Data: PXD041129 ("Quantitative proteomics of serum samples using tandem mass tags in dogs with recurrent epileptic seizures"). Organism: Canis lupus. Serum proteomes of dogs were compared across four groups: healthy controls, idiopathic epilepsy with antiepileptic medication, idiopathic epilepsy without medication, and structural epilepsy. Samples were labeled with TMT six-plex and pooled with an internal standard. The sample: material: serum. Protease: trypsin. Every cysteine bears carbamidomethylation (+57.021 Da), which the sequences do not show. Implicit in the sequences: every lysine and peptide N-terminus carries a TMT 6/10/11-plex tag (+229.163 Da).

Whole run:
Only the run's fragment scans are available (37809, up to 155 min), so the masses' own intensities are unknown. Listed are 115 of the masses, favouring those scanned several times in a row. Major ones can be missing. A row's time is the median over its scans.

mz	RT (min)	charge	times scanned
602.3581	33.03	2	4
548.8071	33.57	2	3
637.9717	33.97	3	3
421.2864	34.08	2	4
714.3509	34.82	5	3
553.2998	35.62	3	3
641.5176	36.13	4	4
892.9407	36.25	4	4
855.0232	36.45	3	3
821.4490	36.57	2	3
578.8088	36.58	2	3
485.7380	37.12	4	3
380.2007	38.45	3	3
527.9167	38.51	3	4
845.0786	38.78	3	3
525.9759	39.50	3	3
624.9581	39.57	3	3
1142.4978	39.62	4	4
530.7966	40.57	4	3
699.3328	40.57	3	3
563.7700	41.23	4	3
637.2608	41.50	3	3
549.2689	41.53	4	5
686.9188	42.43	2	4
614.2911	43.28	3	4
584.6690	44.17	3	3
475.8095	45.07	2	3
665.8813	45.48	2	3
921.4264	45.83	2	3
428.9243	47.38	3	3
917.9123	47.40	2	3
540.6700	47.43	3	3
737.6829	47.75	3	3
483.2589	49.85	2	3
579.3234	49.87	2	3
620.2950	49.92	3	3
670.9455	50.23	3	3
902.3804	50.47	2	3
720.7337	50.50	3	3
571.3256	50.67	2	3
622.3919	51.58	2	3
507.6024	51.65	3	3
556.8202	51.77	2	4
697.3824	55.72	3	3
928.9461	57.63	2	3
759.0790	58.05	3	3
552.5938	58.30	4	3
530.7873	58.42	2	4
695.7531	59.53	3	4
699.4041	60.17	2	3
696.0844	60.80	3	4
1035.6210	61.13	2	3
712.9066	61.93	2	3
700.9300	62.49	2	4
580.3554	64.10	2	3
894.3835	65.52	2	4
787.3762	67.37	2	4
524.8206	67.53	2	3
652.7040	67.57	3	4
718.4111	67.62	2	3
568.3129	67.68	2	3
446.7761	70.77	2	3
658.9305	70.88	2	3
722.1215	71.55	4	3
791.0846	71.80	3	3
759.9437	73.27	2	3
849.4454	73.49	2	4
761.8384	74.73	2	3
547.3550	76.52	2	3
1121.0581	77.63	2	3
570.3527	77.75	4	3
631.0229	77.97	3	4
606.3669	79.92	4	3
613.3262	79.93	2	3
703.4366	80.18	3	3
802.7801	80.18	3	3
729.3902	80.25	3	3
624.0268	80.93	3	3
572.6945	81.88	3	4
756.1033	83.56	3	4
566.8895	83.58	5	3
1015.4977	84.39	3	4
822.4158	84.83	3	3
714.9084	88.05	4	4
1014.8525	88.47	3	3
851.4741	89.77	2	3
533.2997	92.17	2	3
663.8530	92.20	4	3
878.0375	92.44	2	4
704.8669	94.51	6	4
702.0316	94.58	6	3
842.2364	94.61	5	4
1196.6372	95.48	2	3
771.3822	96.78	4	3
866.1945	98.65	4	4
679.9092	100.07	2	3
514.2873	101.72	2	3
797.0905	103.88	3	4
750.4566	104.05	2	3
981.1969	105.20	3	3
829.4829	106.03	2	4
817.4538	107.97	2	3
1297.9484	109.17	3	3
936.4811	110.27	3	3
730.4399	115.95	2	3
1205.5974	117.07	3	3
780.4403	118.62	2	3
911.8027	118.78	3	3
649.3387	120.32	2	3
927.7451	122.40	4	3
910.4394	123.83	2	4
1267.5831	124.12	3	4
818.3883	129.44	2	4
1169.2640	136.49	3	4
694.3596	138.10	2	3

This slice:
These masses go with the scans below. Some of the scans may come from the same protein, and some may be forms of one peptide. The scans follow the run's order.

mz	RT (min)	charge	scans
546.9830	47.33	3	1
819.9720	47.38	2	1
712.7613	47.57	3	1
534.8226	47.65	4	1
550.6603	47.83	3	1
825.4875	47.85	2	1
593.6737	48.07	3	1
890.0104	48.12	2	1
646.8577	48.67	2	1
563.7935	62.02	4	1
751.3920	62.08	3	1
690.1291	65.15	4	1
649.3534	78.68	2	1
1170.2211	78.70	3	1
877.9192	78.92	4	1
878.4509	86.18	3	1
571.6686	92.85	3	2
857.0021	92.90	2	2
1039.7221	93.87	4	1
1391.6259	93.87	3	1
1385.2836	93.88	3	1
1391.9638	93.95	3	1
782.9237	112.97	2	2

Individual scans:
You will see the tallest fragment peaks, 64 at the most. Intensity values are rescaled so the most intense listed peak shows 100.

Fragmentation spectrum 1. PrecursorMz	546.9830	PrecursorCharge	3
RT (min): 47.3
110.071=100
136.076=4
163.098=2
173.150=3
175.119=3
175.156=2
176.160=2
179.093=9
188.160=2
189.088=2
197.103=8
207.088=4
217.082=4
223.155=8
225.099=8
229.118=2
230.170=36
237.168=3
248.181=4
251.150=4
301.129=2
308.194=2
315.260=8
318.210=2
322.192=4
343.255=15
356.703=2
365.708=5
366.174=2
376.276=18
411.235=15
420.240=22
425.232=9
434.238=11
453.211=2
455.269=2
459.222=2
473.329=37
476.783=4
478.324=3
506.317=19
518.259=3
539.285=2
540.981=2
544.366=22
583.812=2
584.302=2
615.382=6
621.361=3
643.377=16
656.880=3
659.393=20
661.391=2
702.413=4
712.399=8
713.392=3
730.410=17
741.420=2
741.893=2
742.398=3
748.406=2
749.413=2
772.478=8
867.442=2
Match: IYHSHIDAPK (99%)
Peak labels: 110.071 -> immonium H, 136.076 -> immonium Y, 197.103 -> internal-HS-CO, 207.088 -> internal-HS-H2O, 223.155 -> internal-HI-CO, 225.099 -> internal-HS, 229.118 -> internal-ID, 230.170 -> tag ion, 237.168 -> y2 2+, 251.150 -> internal-HI, 301.129 -> internal-YH, 315.260 -> a1, 322.192 -> b3 2+, 343.255 -> b1, 356.703 -> b4-H2O 2+, 365.708 -> b4 2+, 376.276 -> y1, 425.232 -> b5-H2O 2+, 434.238 -> b5 2+, 453.211 -> internal-SHID, 455.269 -> y6 2+, 473.329 -> y2, 478.324 -> a2, 506.317 -> b2, 539.285 -> b7-H2O 2+, 540.981 -> precursor-H2O 3+, 544.366 -> y3, 583.812 -> b8 2+, 615.382 -> a3, 643.377 -> b3, 659.393 -> y4, 702.413 -> a4, 712.399 -> b4-H2O, 730.410 -> b4, 772.478 -> y5

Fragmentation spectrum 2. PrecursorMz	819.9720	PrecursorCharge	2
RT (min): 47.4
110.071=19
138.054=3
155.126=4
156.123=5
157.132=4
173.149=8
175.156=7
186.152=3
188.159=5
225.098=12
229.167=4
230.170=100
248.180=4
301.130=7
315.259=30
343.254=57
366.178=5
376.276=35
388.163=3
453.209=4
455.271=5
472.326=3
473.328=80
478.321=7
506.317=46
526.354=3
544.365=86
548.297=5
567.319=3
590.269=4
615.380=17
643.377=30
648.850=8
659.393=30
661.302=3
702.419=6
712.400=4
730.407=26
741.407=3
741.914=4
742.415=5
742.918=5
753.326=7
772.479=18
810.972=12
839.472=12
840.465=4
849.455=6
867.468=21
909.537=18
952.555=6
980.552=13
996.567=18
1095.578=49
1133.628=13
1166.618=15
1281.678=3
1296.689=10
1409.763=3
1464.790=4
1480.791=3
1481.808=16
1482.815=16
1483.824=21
Same neutral mass as scan 1, at another charge and at about the same time. The peaks in common include scan 1's b3, b4, y1, y2, y3, y4, y5 and y6 2+.
Match: IYHSHIDAPK (99%)
Peak labels: 110.071 -> immonium H, 225.098 -> internal-HS, 230.170 -> tag ion, 301.130 -> internal-YH, 315.259 -> a1, 343.254 -> b1, 366.178 -> internal-HID, 376.276 -> y1, 388.163 -> internal-YHS, 453.209 -> internal-SHID, 455.271 -> y6 2+, 473.328 -> y2, 478.321 -> a2, 506.317 -> b2, 526.354 -> y3-H2O, 544.365 -> y3, 548.297 -> b7 2+, 567.319 -> y8 2+, 615.380 -> a3, 643.377 -> b3, 648.850 -> y9 2+, 659.393 -> y4, 712.400 -> b4-H2O, 730.407 -> b4, 772.479 -> y5, 810.972 -> precursor-H2O 2+, 839.472 -> a5, 849.455 -> b5-H2O, 867.468 -> b5, 909.537 -> y6, 952.555 -> a6, 980.552 -> b6, 996.567 -> y7, 1095.578 -> b7, 1133.628 -> y8, 1166.618 -> b8, 1296.689 -> y9

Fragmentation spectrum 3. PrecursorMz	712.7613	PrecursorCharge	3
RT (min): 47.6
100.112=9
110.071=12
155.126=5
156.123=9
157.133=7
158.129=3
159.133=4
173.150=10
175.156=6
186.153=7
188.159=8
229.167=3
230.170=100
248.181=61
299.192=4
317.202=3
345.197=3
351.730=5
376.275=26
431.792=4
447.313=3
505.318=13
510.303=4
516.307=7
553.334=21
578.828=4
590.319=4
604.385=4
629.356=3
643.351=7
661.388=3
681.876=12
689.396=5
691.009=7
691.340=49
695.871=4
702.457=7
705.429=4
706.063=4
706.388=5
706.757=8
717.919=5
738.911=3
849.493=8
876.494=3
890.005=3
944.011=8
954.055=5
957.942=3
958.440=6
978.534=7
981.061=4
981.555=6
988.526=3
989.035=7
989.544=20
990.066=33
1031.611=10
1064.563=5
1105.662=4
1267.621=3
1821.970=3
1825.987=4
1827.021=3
Match: KDTLDNEKEK (99%)
Peak labels: 230.170 -> tag ion, 351.730 -> b2 2+, 376.275 -> y1, 431.792 -> y3 2+, 505.318 -> y2, 516.307 -> b5 2+, 553.334 -> y5 2+, 702.457 -> b2, 706.757 -> precursor-H2O 3+, 717.919 -> y8 2+, 1031.611 -> b5, 1105.662 -> y5

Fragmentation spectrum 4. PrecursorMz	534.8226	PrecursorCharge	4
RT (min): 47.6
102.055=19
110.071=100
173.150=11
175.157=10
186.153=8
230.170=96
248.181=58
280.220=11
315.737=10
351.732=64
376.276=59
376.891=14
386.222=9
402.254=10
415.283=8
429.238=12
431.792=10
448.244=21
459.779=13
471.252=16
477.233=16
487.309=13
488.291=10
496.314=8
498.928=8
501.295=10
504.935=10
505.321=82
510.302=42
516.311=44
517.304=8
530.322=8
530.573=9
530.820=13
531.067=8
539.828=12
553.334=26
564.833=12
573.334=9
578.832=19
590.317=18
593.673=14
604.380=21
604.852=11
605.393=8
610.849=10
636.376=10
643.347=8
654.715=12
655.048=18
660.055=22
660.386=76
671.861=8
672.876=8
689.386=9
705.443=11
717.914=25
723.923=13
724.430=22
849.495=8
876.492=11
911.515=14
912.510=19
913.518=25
The same neutral mass as scan 3, at another charge and at about the same time. The peaks in common include scan 3's b2 2+, b5 2+, y1, y2, y3 2+, y5 2+ and y8 2+.
Match: KDTLDNEKEK (99%)
Peak labels: 102.055 -> immonium E, 230.170 -> tag ion, 351.732 -> b2 2+, 376.276 -> y1, 402.254 -> b3 2+, 431.792 -> y3 2+, 487.309 -> y2-H2O, 488.291 -> y2-NH3, 496.314 -> y4 2+, 505.321 -> y2, 516.311 -> b5 2+, 530.322 -> precursor-H2O 4+, 530.573 -> precursor-H2O 4+ isotope, 530.820 -> precursor-H2O 4+ 2nd isotope, 531.067 -> precursor-H2O 4+ 3rd isotope, 553.334 -> y5 2+, 573.334 -> b6 2+, 610.849 -> y6 2+, 717.914 -> y8 2+

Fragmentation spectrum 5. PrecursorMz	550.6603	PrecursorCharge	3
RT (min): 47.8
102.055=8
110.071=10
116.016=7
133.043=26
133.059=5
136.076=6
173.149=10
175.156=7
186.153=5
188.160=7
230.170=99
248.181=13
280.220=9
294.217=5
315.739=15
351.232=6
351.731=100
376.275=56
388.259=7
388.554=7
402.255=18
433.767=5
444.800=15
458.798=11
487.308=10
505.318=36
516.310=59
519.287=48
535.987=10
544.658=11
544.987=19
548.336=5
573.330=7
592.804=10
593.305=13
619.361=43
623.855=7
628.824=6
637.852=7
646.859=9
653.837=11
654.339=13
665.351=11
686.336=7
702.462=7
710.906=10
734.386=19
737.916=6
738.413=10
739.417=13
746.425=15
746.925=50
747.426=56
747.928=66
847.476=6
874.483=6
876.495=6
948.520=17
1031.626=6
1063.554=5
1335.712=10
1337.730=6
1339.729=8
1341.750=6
Against scan 4, the neutral mass is about 486.30 Da lighter. Shared peaks include that scan's b2 2+, b3 2+, b5 2+, b6 2+, y1 and y2.
Match: KDTLDNEK (99%)
Peak labels: 102.055 -> immonium E, 230.170 -> tag ion, 294.217 -> b1 2+, 351.731 -> b2 2+, 376.275 -> y1, 402.255 -> b3 2+, 458.798 -> b4 2+, 487.308 -> y2-H2O, 505.318 -> y2, 516.310 -> b5 2+, 544.658 -> precursor-H2O 3+, 544.987 -> precursor-NH3 3+, 573.330 -> b6 2+, 619.361 -> y3, 637.852 -> b7 2+, 702.462 -> b2, 734.386 -> y4, 847.476 -> y5, 948.520 -> y6, 1031.626 -> b5, 1063.554 -> y7

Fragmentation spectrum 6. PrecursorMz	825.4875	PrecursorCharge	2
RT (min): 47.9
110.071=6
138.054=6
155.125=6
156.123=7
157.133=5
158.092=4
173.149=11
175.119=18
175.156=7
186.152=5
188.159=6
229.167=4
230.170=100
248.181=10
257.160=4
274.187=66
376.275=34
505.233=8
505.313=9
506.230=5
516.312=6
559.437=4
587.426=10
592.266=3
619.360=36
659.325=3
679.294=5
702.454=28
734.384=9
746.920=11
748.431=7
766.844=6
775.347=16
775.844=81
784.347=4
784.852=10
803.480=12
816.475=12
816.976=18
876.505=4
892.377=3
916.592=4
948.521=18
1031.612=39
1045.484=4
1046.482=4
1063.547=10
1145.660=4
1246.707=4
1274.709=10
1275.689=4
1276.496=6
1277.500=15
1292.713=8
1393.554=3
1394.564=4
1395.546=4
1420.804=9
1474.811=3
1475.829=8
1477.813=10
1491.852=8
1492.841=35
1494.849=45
The same neutral mass as scan 5, at another charge and at about the same time. Recurring here: that scan's b5, b5 2+, y1, y2, y3, y4, y6 and y7.
Match: KDTLDNEK (99%)
Peak labels: 230.170 -> tag ion, 376.275 -> y1, 505.313 -> y2, 516.312 -> b5 2+, 559.437 -> a1, 587.426 -> b1, 619.360 -> y3, 702.454 -> b2, 734.384 -> y4, 816.475 -> precursor-H2O 2+, 816.976 -> precursor-NH3 2+, 916.592 -> b4, 948.521 -> y6, 1031.612 -> b5, 1063.547 -> y7, 1145.660 -> b6, 1246.707 -> a7, 1274.709 -> b7

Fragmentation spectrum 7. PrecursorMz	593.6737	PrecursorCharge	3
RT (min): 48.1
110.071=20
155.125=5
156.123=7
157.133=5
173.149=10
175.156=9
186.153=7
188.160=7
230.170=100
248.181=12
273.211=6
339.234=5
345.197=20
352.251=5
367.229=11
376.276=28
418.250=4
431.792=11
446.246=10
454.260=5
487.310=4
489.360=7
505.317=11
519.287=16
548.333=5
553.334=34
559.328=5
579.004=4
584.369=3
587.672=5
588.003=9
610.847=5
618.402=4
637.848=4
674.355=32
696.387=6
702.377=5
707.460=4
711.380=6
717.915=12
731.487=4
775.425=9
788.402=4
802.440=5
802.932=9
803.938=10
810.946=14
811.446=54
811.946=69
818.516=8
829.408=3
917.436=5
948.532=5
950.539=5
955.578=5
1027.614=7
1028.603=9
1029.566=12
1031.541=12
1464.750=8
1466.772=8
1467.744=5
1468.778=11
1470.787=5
Relative to scan 4, this peptide measures about 357.26 Da lighter. The peaks in common include that scan's y1, y2, y3 2+, y5 2+, y6 2+ and y8 2+.
Match: DTLDNEKEK (99%)
Peak labels: 230.170 -> tag ion, 345.197 -> b1, 376.276 -> y1, 418.250 -> a2, 431.792 -> y3 2+, 446.246 -> b2, 487.310 -> y2-H2O, 505.317 -> y2, 553.334 -> y5 2+, 559.328 -> b3, 587.672 -> precursor-H2O 3+, 588.003 -> precursor-NH3 3+, 610.847 -> y6 2+, 637.848 -> b7 2+, 674.355 -> b4, 702.377 -> b8 2+, 717.915 -> y8 2+, 788.402 -> b5, 917.436 -> b6

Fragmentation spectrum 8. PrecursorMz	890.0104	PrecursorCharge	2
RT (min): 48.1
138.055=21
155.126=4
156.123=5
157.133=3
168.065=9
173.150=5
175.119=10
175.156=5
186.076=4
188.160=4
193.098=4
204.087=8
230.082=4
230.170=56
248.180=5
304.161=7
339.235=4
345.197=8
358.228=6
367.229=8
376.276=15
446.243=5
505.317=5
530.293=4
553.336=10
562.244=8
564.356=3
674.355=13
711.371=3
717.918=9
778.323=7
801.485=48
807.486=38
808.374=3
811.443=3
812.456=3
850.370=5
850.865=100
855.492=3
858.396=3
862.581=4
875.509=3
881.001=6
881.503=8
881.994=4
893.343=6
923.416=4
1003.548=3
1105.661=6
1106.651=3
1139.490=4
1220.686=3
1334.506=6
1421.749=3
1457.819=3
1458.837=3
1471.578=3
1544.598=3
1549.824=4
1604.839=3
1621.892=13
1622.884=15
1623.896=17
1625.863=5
The same neutral mass as scan 7, at another charge and at about the same time. Shared peaks include that scan's b1, b2, b4, y1, y2, y5 2+ and y8 2+.
Match: DTLDNEKEK (99%)
Peak labels: 230.170 -> tag ion, 345.197 -> b1, 376.276 -> y1, 446.243 -> b2, 505.317 -> y2, 553.336 -> y5 2+, 674.355 -> b4, 717.918 -> y8 2+, 862.581 -> y3, 881.001 -> precursor-H2O 2+, 881.503 -> precursor-NH3 2+, 1105.661 -> y5, 1220.686 -> y6

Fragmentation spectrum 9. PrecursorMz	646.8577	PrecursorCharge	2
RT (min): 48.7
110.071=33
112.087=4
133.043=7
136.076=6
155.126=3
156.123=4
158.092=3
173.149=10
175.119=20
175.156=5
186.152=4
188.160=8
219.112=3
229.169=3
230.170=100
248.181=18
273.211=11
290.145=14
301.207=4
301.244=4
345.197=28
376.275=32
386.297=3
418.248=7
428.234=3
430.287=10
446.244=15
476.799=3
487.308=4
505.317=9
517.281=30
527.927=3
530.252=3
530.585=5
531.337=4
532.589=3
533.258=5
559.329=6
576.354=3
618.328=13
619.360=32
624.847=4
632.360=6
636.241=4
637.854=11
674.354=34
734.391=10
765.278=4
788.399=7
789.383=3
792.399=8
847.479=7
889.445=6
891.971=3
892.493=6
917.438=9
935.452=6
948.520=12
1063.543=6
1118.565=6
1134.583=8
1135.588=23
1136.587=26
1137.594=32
Compared with scan 5, the neutral mass is about 357.26 Da lighter. Recurring here: that scan's y1, y2, y3, y4, y5 and y6. Moved by the same mass: that scan's b2 to 345.197 (b1 here), b5 to 674.354 (b4 here).
Match: DTLDNEK (99%)
Peak labels: 230.170 -> tag ion, 345.197 -> b1, 376.275 -> y1, 418.248 -> a2, 428.234 -> b2-H2O, 446.244 -> b2, 487.308 -> y2-H2O, 505.317 -> y2, 531.337 -> a3, 559.329 -> b3, 619.360 -> y3, 637.854 -> precursor-H2O 2+, 674.354 -> b4, 734.391 -> y4, 788.399 -> b5, 847.479 -> y5, 889.445 -> a6, 917.438 -> b6, 948.520 -> y6

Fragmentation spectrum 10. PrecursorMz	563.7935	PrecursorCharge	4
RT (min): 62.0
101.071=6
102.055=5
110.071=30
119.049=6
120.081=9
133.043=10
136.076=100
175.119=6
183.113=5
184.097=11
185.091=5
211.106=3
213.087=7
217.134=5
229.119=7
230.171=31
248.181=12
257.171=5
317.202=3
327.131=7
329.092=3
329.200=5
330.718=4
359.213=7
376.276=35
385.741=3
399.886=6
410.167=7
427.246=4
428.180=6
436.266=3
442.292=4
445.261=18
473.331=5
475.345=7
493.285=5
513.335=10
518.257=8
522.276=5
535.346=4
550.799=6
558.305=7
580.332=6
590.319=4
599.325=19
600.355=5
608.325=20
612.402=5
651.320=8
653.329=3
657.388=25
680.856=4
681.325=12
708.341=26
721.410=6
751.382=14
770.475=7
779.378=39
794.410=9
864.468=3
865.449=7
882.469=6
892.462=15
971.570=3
Match: EYEGAIYPDNTIGSHK (99%)
Peak labels: 102.055 -> immonium E, 110.071 -> immonium H, 136.076 -> immonium Y, 185.091 -> internal-PD-CO, 213.087 -> internal-PD, 230.171 -> tag ion, 257.171 -> y2 2+, 327.131 -> internal-PDN, 329.200 -> y4 2+, 359.213 -> b1, 376.276 -> y1, 385.741 -> y5 2+, 399.886 -> y9 3+, 428.180 -> internal-PDNT, 436.266 -> y6 2+, 493.285 -> y7 2+, 513.335 -> y2, 522.276 -> b2, 550.799 -> y8 2+, 590.319 -> y9-H2O 2+, 599.325 -> y9 2+, 651.320 -> b3, 657.388 -> y4, 680.856 -> y10 2+, 708.341 -> b4, 751.382 -> a5, 770.475 -> y5, 779.378 -> b5, 864.468 -> a6, 892.462 -> b6

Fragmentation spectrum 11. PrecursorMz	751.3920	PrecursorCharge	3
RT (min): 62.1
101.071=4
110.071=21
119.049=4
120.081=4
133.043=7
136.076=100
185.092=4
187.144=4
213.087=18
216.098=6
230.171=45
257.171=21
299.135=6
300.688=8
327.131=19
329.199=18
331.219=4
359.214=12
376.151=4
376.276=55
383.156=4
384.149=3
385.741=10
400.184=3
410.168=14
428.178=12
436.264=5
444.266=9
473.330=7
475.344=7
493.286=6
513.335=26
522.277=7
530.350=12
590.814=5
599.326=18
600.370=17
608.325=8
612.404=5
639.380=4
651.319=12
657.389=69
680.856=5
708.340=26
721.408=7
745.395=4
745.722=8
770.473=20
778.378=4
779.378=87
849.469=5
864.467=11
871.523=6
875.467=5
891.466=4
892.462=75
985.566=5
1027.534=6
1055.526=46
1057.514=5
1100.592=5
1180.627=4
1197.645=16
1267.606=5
Same neutral mass as scan 10, in a different charge state and at about the same time. Shared peaks include scan 10's y4, y4 2+, y5, y5 2+, y6 2+, y7 2+, y9 2+ and y10 2+.
Match: EYEGAIYPDNTIGSHK (99%)
Peak labels: 110.071 -> immonium H, 136.076 -> immonium Y, 185.092 -> internal-PD-CO, 213.087 -> internal-PD, 216.098 -> internal-NT, 230.171 -> tag ion, 257.171 -> y2 2+, 300.688 -> y3 2+, 327.131 -> internal-PDN, 329.199 -> y4 2+, 331.219 -> a1, 359.214 -> b1, 376.151 -> internal-YPD, 376.276 -> y1, 385.741 -> y5 2+, 428.178 -> internal-PDNT, 436.264 -> y6 2+, 493.286 -> y7 2+, 513.335 -> y2, 522.277 -> b2, 590.814 -> y9-NH3 2+, 599.326 -> y9 2+, 600.370 -> y3, 639.380 -> y4-H2O, 651.319 -> b3, 657.389 -> y4, 680.856 -> y10 2+, 708.340 -> b4, 745.395 -> precursor-H2O 3+, 745.722 -> precursor-NH3 3+, 770.473 -> y5, 779.378 -> b5, 864.467 -> a6, 871.523 -> y6, 892.462 -> b6, 985.566 -> y7, 1027.534 -> a7, 1055.526 -> b7, 1100.592 -> y8, 1180.627 -> y9-NH3, 1197.645 -> y9, 1267.606 -> b9

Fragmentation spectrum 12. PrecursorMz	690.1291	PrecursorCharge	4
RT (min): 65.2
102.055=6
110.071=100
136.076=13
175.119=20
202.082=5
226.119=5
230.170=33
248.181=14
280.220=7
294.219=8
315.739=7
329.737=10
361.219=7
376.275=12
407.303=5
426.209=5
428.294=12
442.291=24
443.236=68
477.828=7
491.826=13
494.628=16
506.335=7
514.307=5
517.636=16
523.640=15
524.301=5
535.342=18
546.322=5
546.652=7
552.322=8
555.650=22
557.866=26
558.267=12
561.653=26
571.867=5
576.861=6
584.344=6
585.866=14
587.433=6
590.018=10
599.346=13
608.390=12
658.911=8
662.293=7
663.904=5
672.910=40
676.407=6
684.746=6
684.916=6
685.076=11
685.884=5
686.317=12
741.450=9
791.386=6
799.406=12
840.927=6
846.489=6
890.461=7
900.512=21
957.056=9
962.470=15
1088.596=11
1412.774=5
Match: KLISVDTEHSNIYLQN[+0.9840]GPNR (99%)
Peak labels: 102.055 -> immonium E, 110.071 -> immonium H, 136.076 -> immonium Y, 175.119 -> y1, 202.082 -> internal-SN, 230.170 -> tag ion, 294.219 -> b1 2+, 407.303 -> b3 2+, 426.209 -> y4-NH3, 443.236 -> y4, 494.628 -> b9 3+, 523.640 -> b10 3+, 557.866 -> b6 2+, 558.267 -> y5, 561.653 -> b11 3+, 587.433 -> b1, 599.346 -> b12 3+, 608.390 -> b7 2+, 663.904 -> b8-H2O 2+, 672.910 -> b8 2+, 686.317 -> y6, 799.406 -> y7, 962.470 -> y8

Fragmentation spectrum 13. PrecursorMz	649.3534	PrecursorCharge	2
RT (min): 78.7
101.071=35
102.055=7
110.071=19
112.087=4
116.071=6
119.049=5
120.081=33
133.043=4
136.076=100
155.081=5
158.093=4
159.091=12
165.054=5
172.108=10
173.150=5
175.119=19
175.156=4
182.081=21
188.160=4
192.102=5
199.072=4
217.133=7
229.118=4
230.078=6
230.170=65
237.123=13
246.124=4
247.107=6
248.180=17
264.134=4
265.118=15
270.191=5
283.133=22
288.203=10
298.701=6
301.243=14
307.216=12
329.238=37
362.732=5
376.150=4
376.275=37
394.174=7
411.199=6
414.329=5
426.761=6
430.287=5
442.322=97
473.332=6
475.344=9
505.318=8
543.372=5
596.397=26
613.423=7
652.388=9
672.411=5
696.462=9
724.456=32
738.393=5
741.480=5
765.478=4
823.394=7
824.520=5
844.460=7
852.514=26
Match: VLPGQQYTY (99%)
Peak labels: 101.071 -> immonium Q, 136.076 -> immonium Y, 155.081 -> internal-PG, 182.081 -> y1, 230.170 -> tag ion, 265.118 -> y2-H2O, 301.243 -> a1, 329.238 -> b1, 411.199 -> internal-PGQQ, 414.329 -> a2, 442.322 -> b2, 596.397 -> b4, 696.462 -> a5, 724.456 -> b5, 824.520 -> a6, 852.514 -> b6

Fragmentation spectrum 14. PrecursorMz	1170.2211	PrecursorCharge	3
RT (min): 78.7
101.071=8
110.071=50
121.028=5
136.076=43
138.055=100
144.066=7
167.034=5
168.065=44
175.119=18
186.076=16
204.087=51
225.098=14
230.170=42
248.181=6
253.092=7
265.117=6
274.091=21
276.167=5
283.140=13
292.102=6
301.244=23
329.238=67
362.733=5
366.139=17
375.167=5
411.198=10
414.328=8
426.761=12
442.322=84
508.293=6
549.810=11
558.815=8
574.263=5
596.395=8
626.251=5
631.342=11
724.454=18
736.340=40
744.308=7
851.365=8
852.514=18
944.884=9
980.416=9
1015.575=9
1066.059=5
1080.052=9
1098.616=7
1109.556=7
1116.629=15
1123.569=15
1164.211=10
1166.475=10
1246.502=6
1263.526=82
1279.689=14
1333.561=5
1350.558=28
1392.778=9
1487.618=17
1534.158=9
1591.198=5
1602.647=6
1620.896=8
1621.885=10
Against scan 13, the neutral mass is about 2210.95 Da heavier. Recurring here: scan 13's b1, b2, b4, b5 and b6.
Match: VLPGQQYTYILDASQDHSPGEEDSNCVTR (99%)
Peak labels: 101.071 -> immonium Q, 110.071 -> immonium H, 136.076 -> immonium Y, 175.119 -> y1, 225.098 -> internal-HS, 230.170 -> tag ion, 253.092 -> internal-DH, 265.117 -> internal-YT, 276.167 -> y2, 283.140 -> internal-PGQ, 301.244 -> a1, 329.238 -> b1, 411.198 -> internal-PGQQ, 414.328 -> a2, 442.322 -> b2, 574.263 -> internal-PGQQY, 596.395 -> b4, 724.454 -> b5, 736.340 -> y6, 744.308 -> y13 2+, 851.365 -> y7, 852.514 -> b6, 944.884 -> y17 2+, 980.416 -> y8, 1015.575 -> b7, 1080.052 -> b17 2+, 1098.616 -> b8-H2O, 1116.629 -> b8, 1123.569 -> b18 2+, 1164.211 -> precursor-H2O 3+, 1166.475 -> y10, 1246.502 -> y11-NH3, 1263.526 -> y11, 1279.689 -> b9, 1350.558 -> y12, 1392.778 -> b10, 1487.618 -> y13, 1534.158 -> y27 2+, 1602.647 -> y14, 1620.896 -> b12, 1621.885 -> b12 isotope

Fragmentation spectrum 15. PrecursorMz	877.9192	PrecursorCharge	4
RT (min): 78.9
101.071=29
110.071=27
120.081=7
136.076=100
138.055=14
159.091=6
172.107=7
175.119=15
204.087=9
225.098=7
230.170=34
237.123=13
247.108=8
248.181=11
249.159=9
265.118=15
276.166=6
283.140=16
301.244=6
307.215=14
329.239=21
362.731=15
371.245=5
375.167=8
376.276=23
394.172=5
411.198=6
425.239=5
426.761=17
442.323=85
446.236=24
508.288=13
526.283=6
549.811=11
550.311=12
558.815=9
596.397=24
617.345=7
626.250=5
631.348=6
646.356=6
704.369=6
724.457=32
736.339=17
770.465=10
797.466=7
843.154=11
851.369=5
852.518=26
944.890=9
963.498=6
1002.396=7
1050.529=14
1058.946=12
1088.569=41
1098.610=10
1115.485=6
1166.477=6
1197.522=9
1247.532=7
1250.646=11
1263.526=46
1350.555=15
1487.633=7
Same neutral mass as scan 14, at another charge and at about the same time. Recurring here: that scan's y2, y6, y7, y10, y11, y12, y13 and y17 2+.
Match: VLPGQQYTYILDASQDHSPGEEDSNCVTR (99%)
Peak labels: 101.071 -> immonium Q, 110.071 -> immonium H, 136.076 -> immonium Y, 175.119 -> y1, 225.098 -> internal-HS, 230.170 -> tag ion, 237.123 -> internal-YT-CO, 247.108 -> internal-YT-H2O, 265.118 -> internal-YT, 276.166 -> y2, 283.140 -> internal-PGQ, 301.244 -> a1, 329.239 -> b1, 411.198 -> internal-PGQQ, 442.323 -> b2, 596.397 -> b4, 724.457 -> b5, 736.339 -> y6, 851.369 -> y7, 852.518 -> b6, 944.890 -> y17 2+, 1002.396 -> y18 2+, 1058.946 -> y19 2+, 1098.610 -> b8-H2O, 1115.485 -> y20 2+, 1166.477 -> y10, 1247.532 -> y22 2+, 1263.526 -> y11, 1350.555 -> y12, 1487.633 -> y13

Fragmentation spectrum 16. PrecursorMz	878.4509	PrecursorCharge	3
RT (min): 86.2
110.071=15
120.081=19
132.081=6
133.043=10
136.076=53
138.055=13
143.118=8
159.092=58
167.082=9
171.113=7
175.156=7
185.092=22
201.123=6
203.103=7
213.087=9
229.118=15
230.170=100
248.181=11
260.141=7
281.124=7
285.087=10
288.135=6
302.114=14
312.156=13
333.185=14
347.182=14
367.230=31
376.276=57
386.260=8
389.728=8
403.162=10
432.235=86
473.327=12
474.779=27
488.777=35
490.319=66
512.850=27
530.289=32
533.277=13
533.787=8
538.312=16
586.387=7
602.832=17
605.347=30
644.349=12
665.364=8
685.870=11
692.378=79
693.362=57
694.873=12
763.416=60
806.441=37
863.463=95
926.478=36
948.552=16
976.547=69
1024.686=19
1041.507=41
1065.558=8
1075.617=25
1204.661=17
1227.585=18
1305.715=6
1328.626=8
Match: HYYIGIVETTWDYASDNK (99%)
Peak labels: 110.071 -> immonium H, 136.076 -> immonium Y, 143.118 -> internal-IG-CO, 159.092 -> immonium W, 171.113 -> internal-IG, 185.092 -> internal-TT-H2O, 201.123 -> internal-VE-CO, 203.103 -> internal-TT, 229.118 -> internal-VE, 230.170 -> tag ion, 260.141 -> internal-TW-CO, 288.135 -> internal-TW, 302.114 -> internal-WD, 347.182 -> b3 2+, 367.230 -> b1, 376.276 -> y1, 403.162 -> internal-TWD, 432.235 -> b5 2+, 488.777 -> b6 2+, 490.319 -> y2, 530.289 -> b2, 538.312 -> b7 2+, 602.832 -> b8 2+, 605.347 -> y3, 644.349 -> b9-H2O 2+, 665.364 -> a3, 692.378 -> y4, 693.362 -> b3, 694.873 -> b10-H2O 2+, 763.416 -> y5, 806.441 -> b4, 863.463 -> b5, 926.478 -> y6, 948.552 -> a6, 976.547 -> b6, 1041.507 -> y7, 1075.617 -> b7, 1204.661 -> b8, 1227.585 -> y8, 1305.715 -> b9, 1328.626 -> y9

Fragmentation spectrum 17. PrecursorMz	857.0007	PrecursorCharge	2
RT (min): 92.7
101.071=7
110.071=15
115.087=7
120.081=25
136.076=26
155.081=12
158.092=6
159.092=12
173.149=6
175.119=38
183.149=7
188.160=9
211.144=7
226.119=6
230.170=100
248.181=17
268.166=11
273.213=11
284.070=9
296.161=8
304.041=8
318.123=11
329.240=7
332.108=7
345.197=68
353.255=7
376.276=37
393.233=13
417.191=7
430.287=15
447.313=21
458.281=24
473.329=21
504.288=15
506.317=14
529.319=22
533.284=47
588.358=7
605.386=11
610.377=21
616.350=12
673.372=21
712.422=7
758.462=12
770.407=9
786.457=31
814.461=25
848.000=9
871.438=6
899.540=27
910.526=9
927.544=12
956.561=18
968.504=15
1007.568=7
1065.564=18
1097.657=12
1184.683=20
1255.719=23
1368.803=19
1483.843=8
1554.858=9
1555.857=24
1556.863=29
Match: DIASGLIGPLIVCR (99%)
Peak labels: 158.092 -> y1-NH3, 175.119 -> y1, 230.170 -> tag ion, 268.166 -> internal-IGP, 318.123 -> y2-NH3, 345.197 -> b1, 417.191 -> y3-NH3, 430.287 -> a2, 458.281 -> b2, 529.319 -> b3, 588.358 -> a4, 616.350 -> b4, 673.372 -> b5, 758.462 -> a6, 786.457 -> b6, 814.461 -> y7, 848.000 -> precursor-H2O 2+, 899.540 -> b7, 910.526 -> y8-NH3, 927.544 -> y8, 956.561 -> b8, 1097.657 -> y10, 1184.683 -> y11, 1255.719 -> y12, 1368.803 -> y13

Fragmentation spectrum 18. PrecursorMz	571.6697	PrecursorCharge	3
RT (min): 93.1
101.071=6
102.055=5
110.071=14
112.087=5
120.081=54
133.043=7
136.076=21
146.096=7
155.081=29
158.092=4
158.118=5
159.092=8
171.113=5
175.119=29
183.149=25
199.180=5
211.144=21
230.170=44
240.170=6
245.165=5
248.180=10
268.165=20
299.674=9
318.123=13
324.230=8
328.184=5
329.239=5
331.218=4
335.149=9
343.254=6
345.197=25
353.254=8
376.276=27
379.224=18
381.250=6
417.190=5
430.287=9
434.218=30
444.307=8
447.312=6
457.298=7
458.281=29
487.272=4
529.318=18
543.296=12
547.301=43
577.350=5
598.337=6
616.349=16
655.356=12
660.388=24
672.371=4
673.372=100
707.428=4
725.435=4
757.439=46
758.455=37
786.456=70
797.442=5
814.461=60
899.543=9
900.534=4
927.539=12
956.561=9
Same neutral mass as scan 17, in a different charge state and at about the same time. The peaks in common include that scan's b4, b5, b6, b7, b8, y1, y7 and y8.
Match: DIASGLIGPLIVCR (99%)
Peak labels: 112.087 -> immonium R-NH3, 133.043 -> immonium C(cam), 155.081 -> internal-GP, 158.092 -> y1-NH3, 171.113 -> internal-GL, 175.119 -> y1, 183.149 -> internal-PL-CO, 211.144 -> internal-PL, 230.170 -> tag ion, 268.165 -> internal-IGP, 318.123 -> y2-NH3, 324.230 -> internal-PLI, 335.149 -> y2, 345.197 -> b1, 379.224 -> y6 2+, 381.250 -> internal-LIGP, 417.190 -> y3-NH3, 430.287 -> a2, 434.218 -> y3, 458.281 -> b2, 529.318 -> b3, 547.301 -> y4, 598.337 -> b4-H2O, 616.349 -> b4, 655.356 -> b5-H2O, 660.388 -> y5, 673.372 -> b5, 757.439 -> y6, 786.456 -> b6, 814.461 -> y7, 899.543 -> b7, 927.539 -> y8, 956.561 -> b8

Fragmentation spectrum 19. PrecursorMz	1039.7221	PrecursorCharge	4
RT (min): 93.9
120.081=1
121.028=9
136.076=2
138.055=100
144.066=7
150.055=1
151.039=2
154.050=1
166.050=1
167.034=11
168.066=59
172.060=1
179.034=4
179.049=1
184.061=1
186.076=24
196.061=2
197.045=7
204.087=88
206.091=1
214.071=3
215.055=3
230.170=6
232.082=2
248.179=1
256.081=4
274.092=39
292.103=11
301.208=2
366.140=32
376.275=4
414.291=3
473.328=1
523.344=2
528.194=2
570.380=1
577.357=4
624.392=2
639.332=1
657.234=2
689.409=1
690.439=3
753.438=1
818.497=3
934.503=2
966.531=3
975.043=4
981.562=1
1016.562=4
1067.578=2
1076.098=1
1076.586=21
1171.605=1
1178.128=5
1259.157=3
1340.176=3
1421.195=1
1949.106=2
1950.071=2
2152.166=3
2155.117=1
Match: ALYLQYTN[+2204.7724]ETFK with an M+2 precursor (90%)
Peak labels: 120.081 -> immonium F, 136.076 -> immonium Y, 138.055 -> oxonium HexNAc fragment, 144.066 -> oxonium HexNAc fragment, 168.066 -> oxonium HexNAc-2H2O, 186.076 -> oxonium HexNAc-H2O, 204.087 -> oxonium HexNAc, 230.170 -> tag ion, 274.092 -> oxonium NeuAc-H2O, 292.103 -> oxonium NeuAc, 301.208 -> b1, 366.140 -> oxonium HexHexNAc, 376.275 -> y1, 414.291 -> b2, 523.344 -> y2, 528.194 -> oxonium Hex2HexNAc, 577.357 -> b3, 624.392 -> y3, 657.234 -> oxonium HexHexNAcNeuAc, 690.439 -> b4, 753.438 -> y4, 818.497 -> b5, 975.043 -> Y0 2+, 981.562 -> b6, 1076.586 -> Y1 2+, 1178.128 -> Y2 2+, 1259.157 -> Y3 2+, 1340.176 -> Y4 2+, 1421.195 -> Y5 2+, 2152.166 -> Y1

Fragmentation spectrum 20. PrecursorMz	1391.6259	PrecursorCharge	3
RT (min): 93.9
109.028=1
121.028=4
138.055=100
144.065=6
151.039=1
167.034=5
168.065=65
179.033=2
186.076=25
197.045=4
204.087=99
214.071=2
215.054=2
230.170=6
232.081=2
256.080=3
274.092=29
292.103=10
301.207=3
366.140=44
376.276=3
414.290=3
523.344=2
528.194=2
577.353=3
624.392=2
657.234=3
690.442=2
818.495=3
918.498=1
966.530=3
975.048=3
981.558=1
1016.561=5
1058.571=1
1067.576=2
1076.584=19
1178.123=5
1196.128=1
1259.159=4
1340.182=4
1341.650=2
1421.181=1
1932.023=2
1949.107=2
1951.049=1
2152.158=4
Match: ALYLQYTNETFK carrying about 2223 Da of N-glycan of unsettled composition, taking the precursor as the M+1 isotope peak (90%)
Peak labels: 138.055 -> oxonium HexNAc fragment, 144.065 -> oxonium HexNAc fragment, 168.065 -> oxonium HexNAc-2H2O, 186.076 -> oxonium HexNAc-H2O, 204.087 -> oxonium HexNAc, 230.170 -> tag ion, 301.207 -> b1, 366.140 -> oxonium HexHexNAc, 376.276 -> y1, 414.290 -> b2, 523.344 -> y2, 528.194 -> oxonium Hex2HexNAc, 577.353 -> b3, 624.392 -> y3, 690.442 -> b4, 818.495 -> b5, 975.048 -> Y0 2+, 981.558 -> b6, 1076.584 -> Y1 2+, 1178.123 -> Y2 2+, 1259.159 -> Y3 2+, 1340.182 -> Y4 2+, 2152.158 -> Y1

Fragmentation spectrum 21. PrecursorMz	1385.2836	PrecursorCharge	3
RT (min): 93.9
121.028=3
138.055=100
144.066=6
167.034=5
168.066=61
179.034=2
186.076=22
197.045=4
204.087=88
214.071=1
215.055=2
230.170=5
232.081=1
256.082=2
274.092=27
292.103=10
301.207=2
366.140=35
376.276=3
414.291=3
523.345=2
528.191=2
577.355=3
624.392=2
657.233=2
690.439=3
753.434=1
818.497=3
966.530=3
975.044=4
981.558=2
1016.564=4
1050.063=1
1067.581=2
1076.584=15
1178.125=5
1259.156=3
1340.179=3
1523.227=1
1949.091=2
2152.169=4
Match: ALYLQYTN[+2204.7724]ETFK (90%)
Peak labels: 138.055 -> oxonium HexNAc fragment, 144.066 -> oxonium HexNAc fragment, 168.066 -> oxonium HexNAc-2H2O, 186.076 -> oxonium HexNAc-H2O, 204.087 -> oxonium HexNAc, 230.170 -> tag ion, 274.092 -> oxonium NeuAc-H2O, 292.103 -> oxonium NeuAc, 301.207 -> b1, 366.140 -> oxonium HexHexNAc, 376.276 -> y1, 414.291 -> b2, 523.345 -> y2, 528.191 -> oxonium Hex2HexNAc, 577.355 -> b3, 624.392 -> y3, 657.233 -> oxonium HexHexNAcNeuAc, 690.439 -> b4, 753.434 -> y4, 818.497 -> b5, 975.044 -> Y0 2+, 981.558 -> b6, 1076.584 -> Y1 2+, 1178.125 -> Y2 2+, 1259.156 -> Y3 2+, 1340.179 -> Y4 2+, 1949.091 -> Y0, 2152.169 -> Y1

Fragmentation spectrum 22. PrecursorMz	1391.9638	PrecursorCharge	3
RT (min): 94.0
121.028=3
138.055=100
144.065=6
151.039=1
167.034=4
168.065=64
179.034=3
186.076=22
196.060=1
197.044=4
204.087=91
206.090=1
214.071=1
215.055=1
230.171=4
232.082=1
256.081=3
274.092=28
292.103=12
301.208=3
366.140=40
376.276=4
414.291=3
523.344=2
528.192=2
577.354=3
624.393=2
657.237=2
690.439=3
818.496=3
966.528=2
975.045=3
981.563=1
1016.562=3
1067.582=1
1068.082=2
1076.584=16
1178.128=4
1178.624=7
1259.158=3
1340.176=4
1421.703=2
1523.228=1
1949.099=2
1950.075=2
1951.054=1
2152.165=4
Match: ALYLQYTNETFK plus an N-glycan near 2223 Da; its composition is open, taking the precursor as the M+2 isotope peak (90%)
Peak labels: 138.055 -> oxonium HexNAc fragment, 144.065 -> oxonium HexNAc fragment, 168.065 -> oxonium HexNAc-2H2O, 186.076 -> oxonium HexNAc-H2O, 204.087 -> oxonium HexNAc, 230.171 -> tag ion, 301.208 -> b1, 366.140 -> oxonium HexHexNAc, 376.276 -> y1, 414.291 -> b2, 523.344 -> y2, 528.192 -> oxonium Hex2HexNAc, 577.354 -> b3, 624.393 -> y3, 690.439 -> b4, 818.496 -> b5, 975.045 -> Y0 2+, 981.563 -> b6, 1076.584 -> Y1 2+, 1178.128 -> Y2 2+, 1178.624 -> Y2 2+ isotope, 1259.158 -> Y3 2+, 1340.176 -> Y4 2+, 2152.165 -> Y1

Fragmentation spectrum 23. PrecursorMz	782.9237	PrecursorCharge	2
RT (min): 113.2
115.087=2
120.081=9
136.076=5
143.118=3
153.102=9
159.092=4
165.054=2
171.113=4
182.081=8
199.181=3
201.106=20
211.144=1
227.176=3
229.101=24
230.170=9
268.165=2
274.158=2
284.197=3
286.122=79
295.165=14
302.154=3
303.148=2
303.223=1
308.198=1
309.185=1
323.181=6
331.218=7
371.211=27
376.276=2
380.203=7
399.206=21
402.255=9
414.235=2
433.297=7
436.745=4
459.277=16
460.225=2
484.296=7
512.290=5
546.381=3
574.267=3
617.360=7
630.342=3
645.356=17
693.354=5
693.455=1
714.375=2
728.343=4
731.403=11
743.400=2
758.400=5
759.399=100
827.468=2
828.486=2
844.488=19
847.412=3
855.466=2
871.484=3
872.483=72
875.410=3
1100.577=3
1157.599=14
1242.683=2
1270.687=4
Match: no peptide assigned

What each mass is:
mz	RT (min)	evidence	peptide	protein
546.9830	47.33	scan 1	IYHSHIDAPK	Ceruloplasmin (A0A8C0MN86)
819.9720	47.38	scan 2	IYHSHIDAPK	Ceruloplasmin (A0A8C0MN86)
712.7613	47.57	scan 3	KDTLDNEKEK	Ceruloplasmin (A0A8C0MN86)
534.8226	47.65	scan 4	KDTLDNEKEK	Ceruloplasmin (A0A8C0MN86)
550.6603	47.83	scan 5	KDTLDNEK	Ceruloplasmin (A0A8C0MN86)
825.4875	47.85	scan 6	KDTLDNEK	Ceruloplasmin (A0A8C0MN86)
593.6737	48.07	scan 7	DTLDNEKEK	Ceruloplasmin (A0A8C0MN86)
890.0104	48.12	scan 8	DTLDNEKEK	Ceruloplasmin (A0A8C0MN86)
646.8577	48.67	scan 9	DTLDNEK	Ceruloplasmin (A0A8C0MN86)
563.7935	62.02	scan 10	EYEGAIYPDNTIGSHK	Ceruloplasmin (A0A8C0MN86)
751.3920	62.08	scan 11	EYEGAIYPDNTIGSHK	Ceruloplasmin (A0A8C0MN86)
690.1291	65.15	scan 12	KLISVDTEHSNIYLQN[+0.9840]GPNR	Ceruloplasmin (A0A8C0MN86)
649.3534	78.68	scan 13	VLPGQQYTY	Ceruloplasmin (A0A8C0MN86)
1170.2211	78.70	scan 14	VLPGQQYTYILDASQDHSPGEEDSNCVTR	Ceruloplasmin (A0A8C0MN86)
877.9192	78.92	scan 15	VLPGQQYTYILDASQDHSPGEEDSNCVTR	Ceruloplasmin (A0A8C0MN86)
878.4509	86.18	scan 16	HYYIGIVETTWDYASDNK	Ceruloplasmin (A0A8C0MN86)
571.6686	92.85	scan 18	DIASGLIGPLIVCR	Ceruloplasmin (A0A8C0MN86)
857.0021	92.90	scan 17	DIASGLIGPLIVCR	Ceruloplasmin (A0A8C0MN86)
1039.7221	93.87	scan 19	ALYLQYTN[+2204.7724]ETFK with an M+2 precursor	Ceruloplasmin (A0A8C0MN86)
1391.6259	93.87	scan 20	ALYLQYTNETFK plus an N-glycan near 2223 Da; its composition is open, taking the precursor as the M+1 isotope peak	Ceruloplasmin (A0A8C0MN86)
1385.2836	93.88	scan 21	ALYLQYTN[+2204.7724]ETFK	Ceruloplasmin (A0A8C0MN86)
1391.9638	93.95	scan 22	ALYLQYTNETFK, glycosylated (about 2223 Da of glycan, composition uncertain), taking the precursor as the M+2 isotope peak	Ceruloplasmin (A0A8C0MN86)
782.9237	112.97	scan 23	unlabelled	-

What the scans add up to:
- Scans 1, 2, 3, 4, 5, 6, 7, 8, 9, 10, 11, 12, 13, 14, 15, 16, 17, 18, 19, 20, 21 and 22: 12 peptides of Ceruloplasmin (A0A8C0MN86). These scans cover residues 23-40, 43-62, 70-81, 129-144 and 149-211 of its 1065 residues.